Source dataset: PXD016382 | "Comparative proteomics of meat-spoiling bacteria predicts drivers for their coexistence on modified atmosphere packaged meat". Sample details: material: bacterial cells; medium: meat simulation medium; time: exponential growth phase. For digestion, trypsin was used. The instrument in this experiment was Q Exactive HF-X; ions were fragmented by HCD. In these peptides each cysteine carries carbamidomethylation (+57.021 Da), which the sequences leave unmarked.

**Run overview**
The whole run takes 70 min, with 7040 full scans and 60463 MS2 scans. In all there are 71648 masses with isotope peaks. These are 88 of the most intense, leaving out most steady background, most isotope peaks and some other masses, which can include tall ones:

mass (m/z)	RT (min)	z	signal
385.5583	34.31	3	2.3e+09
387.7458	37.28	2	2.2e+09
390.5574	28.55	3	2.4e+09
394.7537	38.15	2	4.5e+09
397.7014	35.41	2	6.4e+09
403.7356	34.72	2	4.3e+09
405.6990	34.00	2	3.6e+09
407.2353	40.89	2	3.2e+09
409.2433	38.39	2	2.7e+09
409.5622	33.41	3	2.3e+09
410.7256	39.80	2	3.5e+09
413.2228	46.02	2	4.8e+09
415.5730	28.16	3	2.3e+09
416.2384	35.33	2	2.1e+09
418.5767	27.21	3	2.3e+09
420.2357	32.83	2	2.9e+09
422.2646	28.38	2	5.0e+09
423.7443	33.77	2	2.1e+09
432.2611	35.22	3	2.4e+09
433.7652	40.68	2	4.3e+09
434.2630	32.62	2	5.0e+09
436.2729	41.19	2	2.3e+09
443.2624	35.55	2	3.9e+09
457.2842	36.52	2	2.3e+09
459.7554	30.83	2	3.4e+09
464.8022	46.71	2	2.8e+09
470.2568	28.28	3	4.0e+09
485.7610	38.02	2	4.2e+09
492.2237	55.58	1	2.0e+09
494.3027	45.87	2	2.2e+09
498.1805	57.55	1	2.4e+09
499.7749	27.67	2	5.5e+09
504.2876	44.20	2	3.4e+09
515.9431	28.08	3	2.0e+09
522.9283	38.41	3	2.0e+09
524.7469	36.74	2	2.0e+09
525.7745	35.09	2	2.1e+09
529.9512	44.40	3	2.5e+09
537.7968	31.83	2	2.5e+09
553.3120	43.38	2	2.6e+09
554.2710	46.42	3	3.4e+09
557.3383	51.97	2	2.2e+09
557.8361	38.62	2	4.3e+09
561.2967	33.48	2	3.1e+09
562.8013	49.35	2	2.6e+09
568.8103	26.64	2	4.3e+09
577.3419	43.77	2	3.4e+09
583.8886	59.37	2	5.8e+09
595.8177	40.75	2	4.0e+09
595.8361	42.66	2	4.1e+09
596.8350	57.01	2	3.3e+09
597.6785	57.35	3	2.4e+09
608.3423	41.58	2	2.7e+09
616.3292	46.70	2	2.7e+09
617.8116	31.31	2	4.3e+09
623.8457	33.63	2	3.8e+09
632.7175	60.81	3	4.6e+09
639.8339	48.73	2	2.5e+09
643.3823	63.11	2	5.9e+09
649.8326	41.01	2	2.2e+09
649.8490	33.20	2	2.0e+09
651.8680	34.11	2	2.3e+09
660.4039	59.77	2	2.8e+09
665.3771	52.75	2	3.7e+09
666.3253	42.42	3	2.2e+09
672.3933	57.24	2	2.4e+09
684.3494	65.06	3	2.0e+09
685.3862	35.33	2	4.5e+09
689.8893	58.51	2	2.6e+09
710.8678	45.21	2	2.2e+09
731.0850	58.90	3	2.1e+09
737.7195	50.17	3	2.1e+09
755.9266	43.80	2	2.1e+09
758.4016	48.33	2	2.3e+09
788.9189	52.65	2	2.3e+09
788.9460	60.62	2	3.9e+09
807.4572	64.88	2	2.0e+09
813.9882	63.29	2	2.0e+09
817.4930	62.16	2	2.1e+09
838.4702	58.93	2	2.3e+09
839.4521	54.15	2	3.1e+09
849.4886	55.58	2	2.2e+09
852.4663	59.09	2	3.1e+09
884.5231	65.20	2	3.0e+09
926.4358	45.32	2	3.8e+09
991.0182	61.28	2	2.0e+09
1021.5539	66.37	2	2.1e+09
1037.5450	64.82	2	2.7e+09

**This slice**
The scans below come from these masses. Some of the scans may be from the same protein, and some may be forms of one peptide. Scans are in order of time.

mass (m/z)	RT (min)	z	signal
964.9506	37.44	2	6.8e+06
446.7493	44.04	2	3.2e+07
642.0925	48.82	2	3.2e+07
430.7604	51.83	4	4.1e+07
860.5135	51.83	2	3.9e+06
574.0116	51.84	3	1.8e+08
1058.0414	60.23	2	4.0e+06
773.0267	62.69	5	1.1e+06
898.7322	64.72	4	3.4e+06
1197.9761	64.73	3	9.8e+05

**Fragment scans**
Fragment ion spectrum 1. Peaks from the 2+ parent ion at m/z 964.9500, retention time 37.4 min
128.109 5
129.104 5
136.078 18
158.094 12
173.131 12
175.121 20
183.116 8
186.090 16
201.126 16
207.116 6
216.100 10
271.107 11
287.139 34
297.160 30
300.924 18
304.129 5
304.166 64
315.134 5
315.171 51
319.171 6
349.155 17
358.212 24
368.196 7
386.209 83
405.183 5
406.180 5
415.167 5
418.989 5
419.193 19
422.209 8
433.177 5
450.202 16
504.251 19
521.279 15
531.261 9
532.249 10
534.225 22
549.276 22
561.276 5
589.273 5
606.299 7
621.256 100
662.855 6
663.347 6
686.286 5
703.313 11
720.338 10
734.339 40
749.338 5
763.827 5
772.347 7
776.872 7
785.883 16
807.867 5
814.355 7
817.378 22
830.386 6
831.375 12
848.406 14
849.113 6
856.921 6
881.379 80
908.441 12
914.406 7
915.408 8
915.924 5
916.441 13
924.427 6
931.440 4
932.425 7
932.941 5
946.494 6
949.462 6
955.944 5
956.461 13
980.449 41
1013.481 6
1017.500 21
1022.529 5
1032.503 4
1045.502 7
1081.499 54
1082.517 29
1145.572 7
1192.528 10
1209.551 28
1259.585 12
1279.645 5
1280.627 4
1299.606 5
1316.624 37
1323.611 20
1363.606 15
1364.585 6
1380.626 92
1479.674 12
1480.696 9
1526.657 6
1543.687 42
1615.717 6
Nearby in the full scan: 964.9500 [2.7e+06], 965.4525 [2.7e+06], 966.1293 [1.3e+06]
Rank 1: VTNAYGNQTVM(ox)ISDDER, 0.99
From: Lactate utilization protein C (CNY62_08475, A0A291BZ09)
Marked peaks: 136.078 [immonium Y] | 158.094 [y1-NH3] | 173.131 [a2] | 175.121 [y1] | 183.116 [b2-H2O] | 186.090 [int. NA] | 201.126 [b2] | 216.100 [int. TN] | 287.139 [y2-NH3] | 297.160 [b3-H2O] | 304.166 [y2] | 315.171 [b3] | 349.155 [int. NAY] | 358.212 [a4] | 368.196 [b4-H2O] | 386.209 [b4] | 406.180 [int. NAYG] | 419.193 [y3] | 450.202 [int. TNAY] | 521.279 [a5] | 531.261 [b5-H2O] | 532.249 [b5-NH3] | 534.225 [y4] | 549.276 [b5] | 589.273 [b6-NH3] | 606.299 [b6] | 621.256 [y5] | 703.313 [b7-NH3] | 720.338 [b7] | 734.339 [y6] | 763.827 [y13-NH3(2+)] | 772.347 [y13(2+)] | 807.867 [y14(2+)] | 817.378 [y7-CH4SO] | 830.386 [b8-H2O] | 831.375 [b8-NH3] | 848.406 [b8] | 881.379 [y7] | 915.408 [y16(2+)] | 931.440 [b9-H2O] | 932.425 [b9-NH3] | 949.462 [b9] | 955.944 [precursor-H2O(2+)] | 980.449 [y8] | 1017.500 [y9-CH4SO] | 1081.499 [y9] | 1192.528 [y10-NH3] | 1209.551 [y10] | 1316.624 [y12-CH4SO] | 1323.611 [y11] | 1363.606 [y12-NH3] | 1380.626 [y12] | 1526.657 [y13-NH3] | 1543.687 [y13]

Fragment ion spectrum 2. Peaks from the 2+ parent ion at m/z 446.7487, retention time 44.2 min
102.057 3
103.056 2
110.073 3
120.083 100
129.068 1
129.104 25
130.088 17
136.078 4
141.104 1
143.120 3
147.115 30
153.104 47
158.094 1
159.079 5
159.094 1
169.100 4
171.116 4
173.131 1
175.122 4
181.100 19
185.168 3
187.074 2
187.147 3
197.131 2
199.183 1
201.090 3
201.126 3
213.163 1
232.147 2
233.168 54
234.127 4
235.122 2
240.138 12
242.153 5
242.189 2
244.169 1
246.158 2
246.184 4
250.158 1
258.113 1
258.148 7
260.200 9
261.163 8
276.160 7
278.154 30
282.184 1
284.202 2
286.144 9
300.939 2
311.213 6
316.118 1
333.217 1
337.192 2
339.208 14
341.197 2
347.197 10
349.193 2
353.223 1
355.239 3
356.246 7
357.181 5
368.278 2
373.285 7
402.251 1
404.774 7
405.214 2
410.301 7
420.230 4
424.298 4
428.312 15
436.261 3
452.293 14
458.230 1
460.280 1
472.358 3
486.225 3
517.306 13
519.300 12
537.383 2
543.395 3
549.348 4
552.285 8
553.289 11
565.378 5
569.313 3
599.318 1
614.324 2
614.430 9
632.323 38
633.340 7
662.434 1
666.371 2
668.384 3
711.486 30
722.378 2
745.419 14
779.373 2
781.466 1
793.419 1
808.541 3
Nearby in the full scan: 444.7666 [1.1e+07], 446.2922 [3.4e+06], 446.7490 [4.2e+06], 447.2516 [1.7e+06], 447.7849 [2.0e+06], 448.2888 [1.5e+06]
Rank 1: FLDGLAEK, 0.99
From: Lactate utilization protein C (CNY62_08475, A0A291BZ09)
Marked peaks: 102.057 [immonium E] | 120.083 [immonium F] | 129.104 [y1-H2O] | 130.088 [y1-NH3] | 147.115 [y1] | 233.168 [a2] | 242.153 [int. GLA] | 258.148 [y2-H2O] | 261.163 [b2] | 276.160 [y2] | 286.144 [int. LDG] | 347.197 [y3] | 357.181 [int. DGLA] | 460.280 [y4] | 517.306 [y5] | 614.324 [y6-H2O] | 745.419 [y7]

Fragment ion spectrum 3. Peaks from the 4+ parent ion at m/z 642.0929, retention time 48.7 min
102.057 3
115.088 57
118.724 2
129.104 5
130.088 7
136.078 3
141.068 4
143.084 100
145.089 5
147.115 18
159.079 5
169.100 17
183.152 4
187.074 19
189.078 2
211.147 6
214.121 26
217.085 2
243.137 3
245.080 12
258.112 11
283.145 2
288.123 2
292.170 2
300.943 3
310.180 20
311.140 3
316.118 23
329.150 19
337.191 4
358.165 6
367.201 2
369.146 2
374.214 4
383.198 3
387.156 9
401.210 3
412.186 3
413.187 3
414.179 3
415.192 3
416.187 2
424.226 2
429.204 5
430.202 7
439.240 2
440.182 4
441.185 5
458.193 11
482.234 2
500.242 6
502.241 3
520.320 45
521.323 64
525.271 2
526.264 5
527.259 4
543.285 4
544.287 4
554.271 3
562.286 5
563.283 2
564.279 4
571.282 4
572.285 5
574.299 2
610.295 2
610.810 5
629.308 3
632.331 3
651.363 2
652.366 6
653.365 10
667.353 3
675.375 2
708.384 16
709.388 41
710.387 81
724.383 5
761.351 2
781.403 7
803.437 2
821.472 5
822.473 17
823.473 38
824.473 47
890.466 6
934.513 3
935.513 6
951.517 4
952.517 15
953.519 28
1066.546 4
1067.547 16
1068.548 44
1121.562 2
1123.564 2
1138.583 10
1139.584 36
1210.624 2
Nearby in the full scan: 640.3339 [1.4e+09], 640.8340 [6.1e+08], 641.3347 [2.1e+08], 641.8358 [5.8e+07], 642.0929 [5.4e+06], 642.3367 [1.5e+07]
Rank 1: IREDVPHFEPLNNLSQTQLADK with an M+1 precursor, 0.90
From: Lactate utilization protein C (CNY62_08475, A0A291BZ09)
Marked peaks: 102.057 [immonium E] | 129.104 [y1-H2O] | 130.088 [y1-NH3] | 147.115 [y1] | 424.226 [b7(2+)] | 562.286 [b9(2+)] | 610.810 [b10(2+)] | 667.353 [b11(2+)] | 675.375 [y6] | 710.387 [b6] | 724.383 [b12(2+)] | 781.403 [b13(2+)] | 803.437 [y7] | 890.466 [y8] | 1123.564 [b9] | 1139.584 [y20-NH3(2+)]

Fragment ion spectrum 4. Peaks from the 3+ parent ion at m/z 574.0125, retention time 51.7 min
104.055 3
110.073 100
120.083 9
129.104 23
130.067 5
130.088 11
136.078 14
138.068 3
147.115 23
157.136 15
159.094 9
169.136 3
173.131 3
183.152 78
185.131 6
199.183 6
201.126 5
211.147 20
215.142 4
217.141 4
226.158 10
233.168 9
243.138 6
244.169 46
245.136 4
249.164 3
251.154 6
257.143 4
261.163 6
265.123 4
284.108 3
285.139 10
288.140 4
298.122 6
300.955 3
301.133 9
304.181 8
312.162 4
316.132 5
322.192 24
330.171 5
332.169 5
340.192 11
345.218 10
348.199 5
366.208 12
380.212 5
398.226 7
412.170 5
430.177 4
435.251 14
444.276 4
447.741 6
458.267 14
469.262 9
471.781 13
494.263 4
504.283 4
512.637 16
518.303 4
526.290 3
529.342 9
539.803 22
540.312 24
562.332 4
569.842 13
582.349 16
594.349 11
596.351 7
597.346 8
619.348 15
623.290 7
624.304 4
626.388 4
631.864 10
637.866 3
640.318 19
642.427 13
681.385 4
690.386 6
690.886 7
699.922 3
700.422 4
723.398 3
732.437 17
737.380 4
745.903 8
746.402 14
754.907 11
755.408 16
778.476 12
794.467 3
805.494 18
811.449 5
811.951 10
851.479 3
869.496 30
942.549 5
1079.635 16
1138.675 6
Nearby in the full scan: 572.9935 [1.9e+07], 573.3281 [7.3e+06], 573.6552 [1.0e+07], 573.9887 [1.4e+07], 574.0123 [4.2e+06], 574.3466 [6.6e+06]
Rank 1: ALHFLPVHYIAITPK, 0.99
From: Lactate utilization protein C (CNY62_08475, A0A291BZ09)
Marked peaks: 110.073 [immonium H] | 120.083 [immonium F] | 129.104 [y1-H2O] | 130.088 [y1-NH3] | 136.078 [immonium Y] | 147.115 [y1] | 157.136 [a2] | 183.152 [int. LP-CO] | 185.131 [b2] | 211.147 [int. LP] | 215.142 [int. IT] | 226.158 [y2-H2O] | 233.168 [int. FL-CO] | 244.169 [y2] | 251.154 [int. LH] | 257.143 [int. HF-CO] | 261.163 [int. FL] | 285.139 [int. HF] | 301.133 [int. HY] | 304.181 [b3-H2O] | 322.192 [b3] | 345.218 [y3] | 348.199 [int. YIA] | 398.226 [int. LHF] | 458.267 [b8(2+)] | 469.262 [b4] | 471.781 [y8(2+)] | 512.637 [y13(3+)] | 529.342 [y5] | 539.803 [b9(2+)] | 569.842 [y10(2+)] | 582.349 [b5] | 596.351 [b10(2+)] | 626.388 [y11(2+)] | 631.864 [b11(2+)] | 642.427 [y6] | 681.385 [int. PVHYIA] | 699.922 [y12(2+)] | 700.422 [y12(2+) iso1] | 778.476 [b7] | 805.494 [y7] | 942.549 [y8] | 1138.675 [y10]

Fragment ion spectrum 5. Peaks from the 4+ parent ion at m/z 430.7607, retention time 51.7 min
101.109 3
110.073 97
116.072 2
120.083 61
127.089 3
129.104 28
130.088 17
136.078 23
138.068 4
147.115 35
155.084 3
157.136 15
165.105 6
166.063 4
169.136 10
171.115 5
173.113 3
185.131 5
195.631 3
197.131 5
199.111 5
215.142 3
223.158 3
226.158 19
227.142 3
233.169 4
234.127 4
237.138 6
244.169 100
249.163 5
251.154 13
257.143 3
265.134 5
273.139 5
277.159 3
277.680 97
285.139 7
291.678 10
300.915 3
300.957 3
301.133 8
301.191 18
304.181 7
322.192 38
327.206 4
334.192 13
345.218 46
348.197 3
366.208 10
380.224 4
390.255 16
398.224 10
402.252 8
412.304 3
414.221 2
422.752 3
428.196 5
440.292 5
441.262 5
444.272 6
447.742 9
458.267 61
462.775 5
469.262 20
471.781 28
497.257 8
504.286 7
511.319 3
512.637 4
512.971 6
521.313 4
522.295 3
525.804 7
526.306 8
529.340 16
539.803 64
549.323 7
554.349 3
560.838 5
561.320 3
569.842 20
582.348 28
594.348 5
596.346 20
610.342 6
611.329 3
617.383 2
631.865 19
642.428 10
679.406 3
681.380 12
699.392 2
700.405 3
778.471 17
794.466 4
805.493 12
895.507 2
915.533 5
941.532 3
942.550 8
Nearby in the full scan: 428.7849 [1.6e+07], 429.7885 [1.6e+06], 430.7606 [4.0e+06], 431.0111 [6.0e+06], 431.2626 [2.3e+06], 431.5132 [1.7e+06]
Same neutral mass as scan 4, at another charge and at about the same time. Shared peaks include that scan's y3, y5, y6, y7, y8, y8(2+), y10(2+) and y13(3+).
Rank 1: ALHFLPVHYIAITPK, 0.99
From: Lactate utilization protein C (CNY62_08475, A0A291BZ09)
Marked peaks: 101.109 [immonium K] | 110.073 [immonium H] | 120.083 [immonium F] | 129.104 [y1-H2O] | 130.088 [y1-NH3] | 136.078 [immonium Y] | 147.115 [y1] | 157.136 [a2] | 169.136 [int. PV-CO] | 171.115 [int. TP-CO] | 173.113 [y3(2+)] | 185.131 [b2] | 197.131 [int. PV] | 199.111 [int. TP] | 215.142 [int. IT] | 223.158 [int. LH-CO] | 226.158 [y2-H2O] | 227.142 [y2-NH3] | 237.138 [int. VH] | 244.169 [y2] | 249.163 [int. YI-CO] | 251.154 [int. LH] | 257.143 [int. HF-CO] | 273.139 [int. HY-CO] | 277.159 [int. YI] | 285.139 [int. HF] | 291.678 [b5(2+)] | 301.133 [int. HY] | 304.181 [b3-H2O] | 322.192 [b3] | 327.206 [y3-H2O] | 334.192 [int. PVH] | 345.218 [y3] | 348.197 [int. YIA] | 398.224 [int. LHF] | 414.221 [int. HYI] | 440.292 [y4-H2O] | 458.267 [b8(2+)] | 462.775 [y8-H2O(2+)] | 469.262 [b4] | 471.781 [y8(2+)] | 497.257 [int. PVHY] | 512.637 [y13(3+)] | 512.971 [y13(3+) iso1] | 521.313 [y9(2+)] | 529.340 [y5] | 539.803 [b9(2+)] | 554.349 [a5] | 560.838 [y10-H2O(2+)] | 569.842 [y10(2+)] | 582.348 [b5] | 596.346 [b10(2+)] | 610.342 [int. PVHYI] | 617.383 [y11-H2O(2+)] | 631.865 [b11(2+)] | 642.428 [y6] | 679.406 [b6] | 681.380 [int. PVHYIA] | 778.471 [b7] | 805.493 [y7] | 915.533 [b8] | 942.550 [y8]

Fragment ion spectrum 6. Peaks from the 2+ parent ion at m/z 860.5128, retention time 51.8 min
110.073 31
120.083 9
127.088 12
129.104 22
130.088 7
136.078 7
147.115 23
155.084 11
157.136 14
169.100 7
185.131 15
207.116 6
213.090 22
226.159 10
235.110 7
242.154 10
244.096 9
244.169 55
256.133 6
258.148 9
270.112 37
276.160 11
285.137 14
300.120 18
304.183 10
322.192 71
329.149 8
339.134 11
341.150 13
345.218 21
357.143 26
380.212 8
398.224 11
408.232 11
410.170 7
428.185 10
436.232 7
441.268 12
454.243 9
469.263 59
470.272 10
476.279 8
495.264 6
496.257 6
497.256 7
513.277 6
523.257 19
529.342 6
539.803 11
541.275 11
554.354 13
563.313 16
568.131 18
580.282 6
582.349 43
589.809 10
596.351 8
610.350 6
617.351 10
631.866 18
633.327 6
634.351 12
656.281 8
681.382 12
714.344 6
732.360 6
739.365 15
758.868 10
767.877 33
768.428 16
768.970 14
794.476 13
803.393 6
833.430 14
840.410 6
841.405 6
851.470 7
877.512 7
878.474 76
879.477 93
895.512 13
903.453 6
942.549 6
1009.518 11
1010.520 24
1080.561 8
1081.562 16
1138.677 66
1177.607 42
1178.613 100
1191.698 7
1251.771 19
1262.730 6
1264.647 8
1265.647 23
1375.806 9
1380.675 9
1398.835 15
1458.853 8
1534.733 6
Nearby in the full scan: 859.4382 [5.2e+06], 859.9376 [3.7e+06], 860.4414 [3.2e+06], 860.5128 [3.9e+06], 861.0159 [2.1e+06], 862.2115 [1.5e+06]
Same neutral mass as scan 5, in a different charge state and at about the same time. The peaks in common include that scan's b9(2+), b10(2+), b11(2+), y1, y2, y3, y5 and y8.
Rank 1: ALHFLPVHYIAITPK, 0.99
From: Lactate utilization protein C (CNY62_08475, A0A291BZ09)
Marked peaks: 110.073 [immonium H] | 120.083 [immonium F] | 129.104 [y1-H2O] | 130.088 [y1-NH3] | 136.078 [immonium Y] | 147.115 [y1] | 157.136 [a2] | 185.131 [b2] | 226.159 [y2-H2O] | 244.169 [y2] | 304.183 [b3-H2O] | 322.192 [b3] | 345.218 [y3] | 398.224 [int. LHF] | 441.268 [a4] | 469.263 [b4] | 497.256 [int. PVHY] | 529.342 [y5] | 539.803 [b9(2+)] | 554.354 [a5] | 582.349 [b5] | 596.351 [b10(2+)] | 631.866 [b11(2+)] | 681.382 [int. PVHYIA] | 942.549 [y8] | 1138.677 [y10] | 1251.771 [y11] | 1262.730 [b11] | 1375.806 [b12] | 1398.835 [y12] | 1458.853 [b13-H2O]
Likely also present: LAGPDSPAMPFASSIEK, charge 2, m/z 859.44; its peaks: 242.154 [b3] | 276.160 [y2] | 476.279 [y4] | 563.313 [y5] | 634.351 [y6] | 840.410 [b9] | 878.474 [y8] | 1009.518 [y9] | 1080.561 [y10] | 1177.607 [y11] | 1264.647 [y12]

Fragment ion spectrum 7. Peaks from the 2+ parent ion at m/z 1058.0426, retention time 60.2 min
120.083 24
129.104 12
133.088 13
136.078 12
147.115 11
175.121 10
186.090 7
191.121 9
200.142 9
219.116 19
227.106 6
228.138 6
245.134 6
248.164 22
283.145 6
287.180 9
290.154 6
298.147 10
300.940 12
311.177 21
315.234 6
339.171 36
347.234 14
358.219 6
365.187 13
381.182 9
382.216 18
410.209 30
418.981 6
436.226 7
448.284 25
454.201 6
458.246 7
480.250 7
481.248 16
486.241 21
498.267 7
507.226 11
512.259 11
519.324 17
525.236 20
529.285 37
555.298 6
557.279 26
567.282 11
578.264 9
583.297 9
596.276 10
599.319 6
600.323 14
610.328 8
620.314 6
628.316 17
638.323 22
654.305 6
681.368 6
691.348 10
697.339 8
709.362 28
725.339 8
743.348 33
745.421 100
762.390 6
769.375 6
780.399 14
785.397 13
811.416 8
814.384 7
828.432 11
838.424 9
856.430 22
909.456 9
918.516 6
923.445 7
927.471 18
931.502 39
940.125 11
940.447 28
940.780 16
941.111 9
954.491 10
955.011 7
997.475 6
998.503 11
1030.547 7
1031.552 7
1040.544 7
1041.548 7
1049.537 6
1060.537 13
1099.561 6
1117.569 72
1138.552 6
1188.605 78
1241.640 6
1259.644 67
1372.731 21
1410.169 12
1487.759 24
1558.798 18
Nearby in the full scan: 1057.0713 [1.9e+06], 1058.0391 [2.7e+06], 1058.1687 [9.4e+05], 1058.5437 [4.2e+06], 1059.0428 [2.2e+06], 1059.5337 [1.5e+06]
Rank 1: FAAN(-nh3)GLADLAAGEWPEATVTK, 0.70 / none of these, 0.30
From: Lactate utilization protein C (CNY62_08475, A0A291BZ09), if the peptide is right
Marked peaks: 120.083 [immonium F] | 129.104 [y1-H2O] | 147.115 [y1] | 191.121 [a2] | 219.116 [b2] | 227.106 [int. PE] | 248.164 [y2] | 290.154 [b3] | 339.171 [int. AN(-nh3)GL] | 347.234 [y3] | 448.284 [y4] | 498.267 [int. PEATV] | 519.324 [y5] | 529.285 [a6] | 557.279 [b6] | 600.323 [a7] | 628.316 [b7] | 725.339 [b8-H2O] | 743.348 [b8] | 745.421 [y7] | 828.432 [a9] | 838.424 [b9-H2O] | 856.430 [b9] | 909.456 [b10-H2O] | 927.471 [b10] | 931.502 [y8] | 998.503 [b11] | 1060.537 [y9] | 1099.561 [y10-H2O] | 1117.569 [y10] | 1188.605 [y11] | 1241.640 [y12-H2O] | 1259.644 [y12] | 1372.731 [y13] | 1487.759 [y14] | 1558.798 [y15]

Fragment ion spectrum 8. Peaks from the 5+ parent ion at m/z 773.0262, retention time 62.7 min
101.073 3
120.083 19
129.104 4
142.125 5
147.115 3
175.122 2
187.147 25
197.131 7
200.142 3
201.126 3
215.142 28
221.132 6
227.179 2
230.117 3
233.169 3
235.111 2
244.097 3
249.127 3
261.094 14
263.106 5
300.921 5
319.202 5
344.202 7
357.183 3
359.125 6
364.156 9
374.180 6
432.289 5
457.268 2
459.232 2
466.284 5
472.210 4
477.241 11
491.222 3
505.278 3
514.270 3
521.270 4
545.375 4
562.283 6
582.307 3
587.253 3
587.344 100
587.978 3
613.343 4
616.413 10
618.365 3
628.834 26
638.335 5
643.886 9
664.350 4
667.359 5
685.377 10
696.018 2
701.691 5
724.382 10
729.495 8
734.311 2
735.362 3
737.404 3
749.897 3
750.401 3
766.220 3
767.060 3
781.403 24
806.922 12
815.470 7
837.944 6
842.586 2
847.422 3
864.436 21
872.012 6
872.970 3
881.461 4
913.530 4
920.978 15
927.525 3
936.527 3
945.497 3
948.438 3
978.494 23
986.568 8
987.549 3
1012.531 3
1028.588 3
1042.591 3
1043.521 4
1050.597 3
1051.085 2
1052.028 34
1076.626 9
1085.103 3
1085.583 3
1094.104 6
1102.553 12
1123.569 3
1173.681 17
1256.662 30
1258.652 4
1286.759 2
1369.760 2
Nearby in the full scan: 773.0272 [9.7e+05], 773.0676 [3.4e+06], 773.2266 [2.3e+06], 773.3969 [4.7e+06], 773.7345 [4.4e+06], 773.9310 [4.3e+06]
Rank 1: IREDVPHFEPLNNLSQTQLADKTQDELLAILTAK, 0.99
From: Lactate utilization protein C (CNY62_08475, A0A291BZ09)
Marked peaks: 101.073 [immonium Q] | 120.083 [immonium F] | 129.104 [y1-H2O] | 147.115 [y1] | 200.142 [y2-H2O] | 201.126 [y2-NH3] | 249.127 [b4-NH3(2+)] | 319.202 [y3] | 432.289 [y4] | 514.270 [b4] | 521.270 [b13(3+)] | 545.375 [y5] | 562.283 [b9(2+)] | 587.978 [b15(3+)] | 613.343 [b5] | 616.413 [y6] | 664.350 [b17(3+)] | 667.359 [b11(2+)] | 724.382 [b12(2+)] | 729.495 [y7] | 781.403 [b13(2+)] | 815.470 [y15(2+)] | 837.944 [b14(2+)] | 842.586 [y8] | 872.012 [y16(2+)] | 881.461 [b15(2+)] | 927.525 [y17-NH3(2+)] | 945.497 [b16(2+)] | 986.568 [y18(2+)] | 1050.597 [y19(2+)] | 1085.103 [y20-H2O(2+)] | 1094.104 [y20(2+)] | 1123.569 [b9] | 1369.760 [y25(2+)]
Likely also present: ITFDLDNEIPFFQVGDKYR, charge 3, m/z 773.07; its peaks: 175.122 [y1] | 215.142 [b2] | 466.284 [y3] | 477.241 [b4] | 638.335 [y5] | 737.404 [y6] | 1012.531 [y8] | 1256.662 [y10]

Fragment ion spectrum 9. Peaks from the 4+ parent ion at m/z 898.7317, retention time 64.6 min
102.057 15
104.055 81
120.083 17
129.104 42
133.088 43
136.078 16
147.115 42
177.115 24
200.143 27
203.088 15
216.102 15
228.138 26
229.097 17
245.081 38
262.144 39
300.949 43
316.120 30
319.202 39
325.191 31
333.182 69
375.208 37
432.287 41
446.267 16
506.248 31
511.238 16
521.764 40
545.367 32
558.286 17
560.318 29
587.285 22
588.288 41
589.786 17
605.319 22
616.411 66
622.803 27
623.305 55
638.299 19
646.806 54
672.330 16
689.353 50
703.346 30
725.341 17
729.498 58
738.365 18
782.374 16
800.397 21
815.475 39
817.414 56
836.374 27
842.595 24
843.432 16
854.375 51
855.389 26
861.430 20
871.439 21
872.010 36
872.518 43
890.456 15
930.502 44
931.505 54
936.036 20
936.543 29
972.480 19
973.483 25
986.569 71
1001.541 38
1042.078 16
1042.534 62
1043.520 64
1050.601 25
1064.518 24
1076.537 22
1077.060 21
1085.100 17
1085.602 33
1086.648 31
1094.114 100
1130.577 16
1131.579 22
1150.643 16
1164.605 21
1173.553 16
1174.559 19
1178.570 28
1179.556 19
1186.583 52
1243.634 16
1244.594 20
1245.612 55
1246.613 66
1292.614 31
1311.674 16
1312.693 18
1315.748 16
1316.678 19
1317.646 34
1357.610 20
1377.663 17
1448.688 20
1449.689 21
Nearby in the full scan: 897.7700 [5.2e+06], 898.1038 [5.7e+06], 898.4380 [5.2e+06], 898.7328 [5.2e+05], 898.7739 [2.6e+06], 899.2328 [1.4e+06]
Compared with scan 8, the neutral mass is about 269.20 Da lighter. The peaks in common include scan 8's y6, y7, y8, y15(2+), y16(2+), y18(2+), y19(2+) and y20(2+). Moved by the same mass, divided by the ion's charge: scan 8's b4 to 245.081 (b2 here), b9 to 854.375 (b7 here), b12(2+) to 589.786 (b10(2+) here), b13(2+) to 646.806 (b11(2+) here), b14(2+) to 703.346 (b12(2+) here).
Rank 1: EDVPHFEPLNNLSQTQLADKTQDELLAILTAK, 0.99
From: Lactate utilization protein C (CNY62_08475, A0A291BZ09)
Marked peaks: 102.057 [a1] | 120.083 [immonium F] | 129.104 [y1-H2O] | 147.115 [y1] | 200.143 [y2-H2O] | 245.081 [b2] | 319.202 [y3] | 325.191 [int. PLN] | 432.287 [y4] | 511.238 [int. PHFE] | 545.367 [y5] | 589.786 [b10(2+)] | 616.411 [y6] | 638.299 [b11-NH3(2+)] | 646.806 [b11(2+)] | 703.346 [b12(2+)] | 725.341 [b6] | 729.498 [y7] | 738.365 [b13-NH3(2+)] | 815.475 [y15(2+)] | 836.374 [b7-H2O] | 842.595 [y8] | 854.375 [b7] | 861.430 [b15(2+)] | 872.010 [y16(2+)] | 872.518 [y16(2+) iso1] | 936.036 [y17(2+)] | 936.543 [y17(2+) iso1] | 973.483 [b17-NH3(2+)] | 986.569 [y18(2+)] | 1042.078 [y19-NH3(2+)] | 1050.601 [y19(2+)] | 1064.518 [b9] | 1085.100 [y20-H2O(2+)] | 1085.602 [y20-NH3(2+)] | 1086.648 [y10] | 1094.114 [y20(2+)] | 1130.577 [b20-NH3(2+)] | 1150.643 [y21(2+)] | 1178.570 [b10] | 1292.614 [b11] | 1315.748 [y12]

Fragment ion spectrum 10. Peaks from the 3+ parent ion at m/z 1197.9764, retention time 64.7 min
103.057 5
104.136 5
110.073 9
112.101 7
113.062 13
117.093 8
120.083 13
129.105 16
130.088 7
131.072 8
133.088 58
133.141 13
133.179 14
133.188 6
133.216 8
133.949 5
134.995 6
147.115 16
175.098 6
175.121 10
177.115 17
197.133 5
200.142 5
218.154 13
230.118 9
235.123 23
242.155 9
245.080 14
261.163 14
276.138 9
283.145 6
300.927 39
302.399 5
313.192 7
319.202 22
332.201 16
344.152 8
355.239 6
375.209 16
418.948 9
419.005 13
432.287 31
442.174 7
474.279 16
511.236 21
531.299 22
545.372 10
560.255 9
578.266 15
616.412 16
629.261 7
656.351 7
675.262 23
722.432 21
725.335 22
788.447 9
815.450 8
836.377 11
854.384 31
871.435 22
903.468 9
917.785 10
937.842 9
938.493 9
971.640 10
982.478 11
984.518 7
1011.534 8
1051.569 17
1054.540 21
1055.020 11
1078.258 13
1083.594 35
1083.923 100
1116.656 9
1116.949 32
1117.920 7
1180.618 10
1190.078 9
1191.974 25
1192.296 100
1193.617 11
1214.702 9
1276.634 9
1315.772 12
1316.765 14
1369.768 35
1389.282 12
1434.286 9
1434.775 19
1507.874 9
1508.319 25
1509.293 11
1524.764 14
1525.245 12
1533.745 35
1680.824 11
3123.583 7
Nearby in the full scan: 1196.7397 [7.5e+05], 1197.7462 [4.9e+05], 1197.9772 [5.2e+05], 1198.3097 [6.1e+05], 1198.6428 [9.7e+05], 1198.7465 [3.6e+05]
Same neutral mass as scan 9, in a different charge state and at about the same time. Shared peaks include that scan's b6, b7, y1, y3, y4, y5, y6 and y12.
Rank 1: EDVPHFEPLNNLSQTQLADKTQDELLAILTAK, 0.90
From: Lactate utilization protein C (CNY62_08475, A0A291BZ09)
Marked peaks: 110.073 [immonium H] | 120.083 [immonium F] | 129.105 [y1-H2O] | 130.088 [y1-NH3] | 147.115 [y1] | 200.142 [y2-H2O] | 218.154 [y2] | 245.080 [b2] | 313.192 [int. QLA] | 319.202 [y3] | 344.152 [b3] | 432.287 [y4] | 511.236 [int. PHFE] | 545.372 [y5] | 560.255 [b5-H2O] | 578.266 [b5] | 616.412 [y6] | 722.432 [y13(2+)] | 725.335 [b6] | 836.377 [b7-H2O] | 854.384 [b7] | 971.640 [y9] | 1083.594 [y29(3+)] | 1083.923 [y29(3+) iso1] | 1191.974 [precursor-H2O(3+)] | 1192.296 [precursor-NH3(3+)] | 1214.702 [y11] | 1315.772 [y12] | 1316.765 [y12 iso1] | 1369.768 [y25(2+)] | 1434.286 [y26(2+)]

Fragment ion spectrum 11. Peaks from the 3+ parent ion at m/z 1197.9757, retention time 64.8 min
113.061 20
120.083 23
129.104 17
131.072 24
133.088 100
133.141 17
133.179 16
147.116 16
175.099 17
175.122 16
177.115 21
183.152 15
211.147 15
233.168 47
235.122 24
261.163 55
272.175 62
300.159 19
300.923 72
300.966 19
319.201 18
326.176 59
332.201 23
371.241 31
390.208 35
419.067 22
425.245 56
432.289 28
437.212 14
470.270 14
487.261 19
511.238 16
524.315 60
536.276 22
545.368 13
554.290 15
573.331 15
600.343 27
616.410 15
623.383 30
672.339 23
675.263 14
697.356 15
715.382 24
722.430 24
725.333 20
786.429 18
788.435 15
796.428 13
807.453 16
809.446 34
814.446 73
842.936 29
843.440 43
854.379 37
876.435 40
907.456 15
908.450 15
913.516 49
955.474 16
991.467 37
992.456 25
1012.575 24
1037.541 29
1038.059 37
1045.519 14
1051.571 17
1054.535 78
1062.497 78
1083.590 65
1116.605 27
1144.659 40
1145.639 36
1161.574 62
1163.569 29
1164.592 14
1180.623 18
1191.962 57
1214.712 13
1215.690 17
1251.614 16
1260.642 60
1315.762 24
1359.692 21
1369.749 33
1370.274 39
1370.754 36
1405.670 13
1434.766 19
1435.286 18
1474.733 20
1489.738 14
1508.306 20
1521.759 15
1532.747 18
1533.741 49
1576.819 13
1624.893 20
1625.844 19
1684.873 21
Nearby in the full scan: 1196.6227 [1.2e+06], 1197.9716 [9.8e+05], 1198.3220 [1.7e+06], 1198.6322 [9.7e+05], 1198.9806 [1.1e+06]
The same precursor as scan 10 and at about the same time. Recurring here: scan 10's y4, y5, y6, y11, y12, y13(2+), y25(2+) and y29(3+).
Rank 1: EDVPHFEPLNNLSQTQLADKTQDELLAILTAK, 0.90
From: Lactate utilization protein C (CNY62_08475, A0A291BZ09)
Marked peaks: 120.083 [immonium F] | 129.104 [y1-H2O] | 147.116 [y1] | 319.201 [y3] | 432.289 [y4] | 545.368 [y5] | 616.410 [y6] | 722.430 [y13(2+)] | 725.333 [b6] | 854.379 [b7] | 1083.590 [y29(3+)] | 1116.605 [y30(3+)] | 1191.962 [precursor-H2O(3+)] | 1214.712 [y11] | 1315.762 [y12] | 1369.749 [y25(2+)] | 1405.670 [b12] | 1474.733 [b13-H2O] | 1624.893 [y29(2+)]

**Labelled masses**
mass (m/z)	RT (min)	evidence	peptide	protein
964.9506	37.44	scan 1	VTNAYGNQTVM(ox)ISDDER	Lactate utilization protein C (A0A291BZ09)
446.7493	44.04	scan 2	FLDGLAEK	Lactate utilization protein C (A0A291BZ09)
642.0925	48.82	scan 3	IREDVPHFEPLNNLSQTQLADK with an M+1 precursor	Lactate utilization protein C (A0A291BZ09)
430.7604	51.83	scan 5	ALHFLPVHYIAITPK	Lactate utilization protein C (A0A291BZ09)
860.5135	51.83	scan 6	ALHFLPVHYIAITPK	Lactate utilization protein C (A0A291BZ09)
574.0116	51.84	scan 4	ALHFLPVHYIAITPK	Lactate utilization protein C (A0A291BZ09)
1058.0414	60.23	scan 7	FAAN(-nh3)GLADLAAGEWPEATVTK (uncertain)	Lactate utilization protein C (A0A291BZ09), if the peptide is right
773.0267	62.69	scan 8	IREDVPHFEPLNNLSQTQLADKTQDELLAILTAK	Lactate utilization protein C (A0A291BZ09)
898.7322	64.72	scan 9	EDVPHFEPLNNLSQTQLADKTQDELLAILTAK	Lactate utilization protein C (A0A291BZ09)
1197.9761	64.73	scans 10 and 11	EDVPHFEPLNNLSQTQLADKTQDELLAILTAK	Lactate utilization protein C (A0A291BZ09)

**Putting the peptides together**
- Scans 1, 2, 3, 4, 5, 6, 8, 9, 10 and 11: 6 peptides of Lactate utilization protein C (CNY62_08475, A0A291BZ09). These scans cover residues 13-20, 26-59, 82-98 and 165-179 of its 240 residues. Scan 7 may belong here too.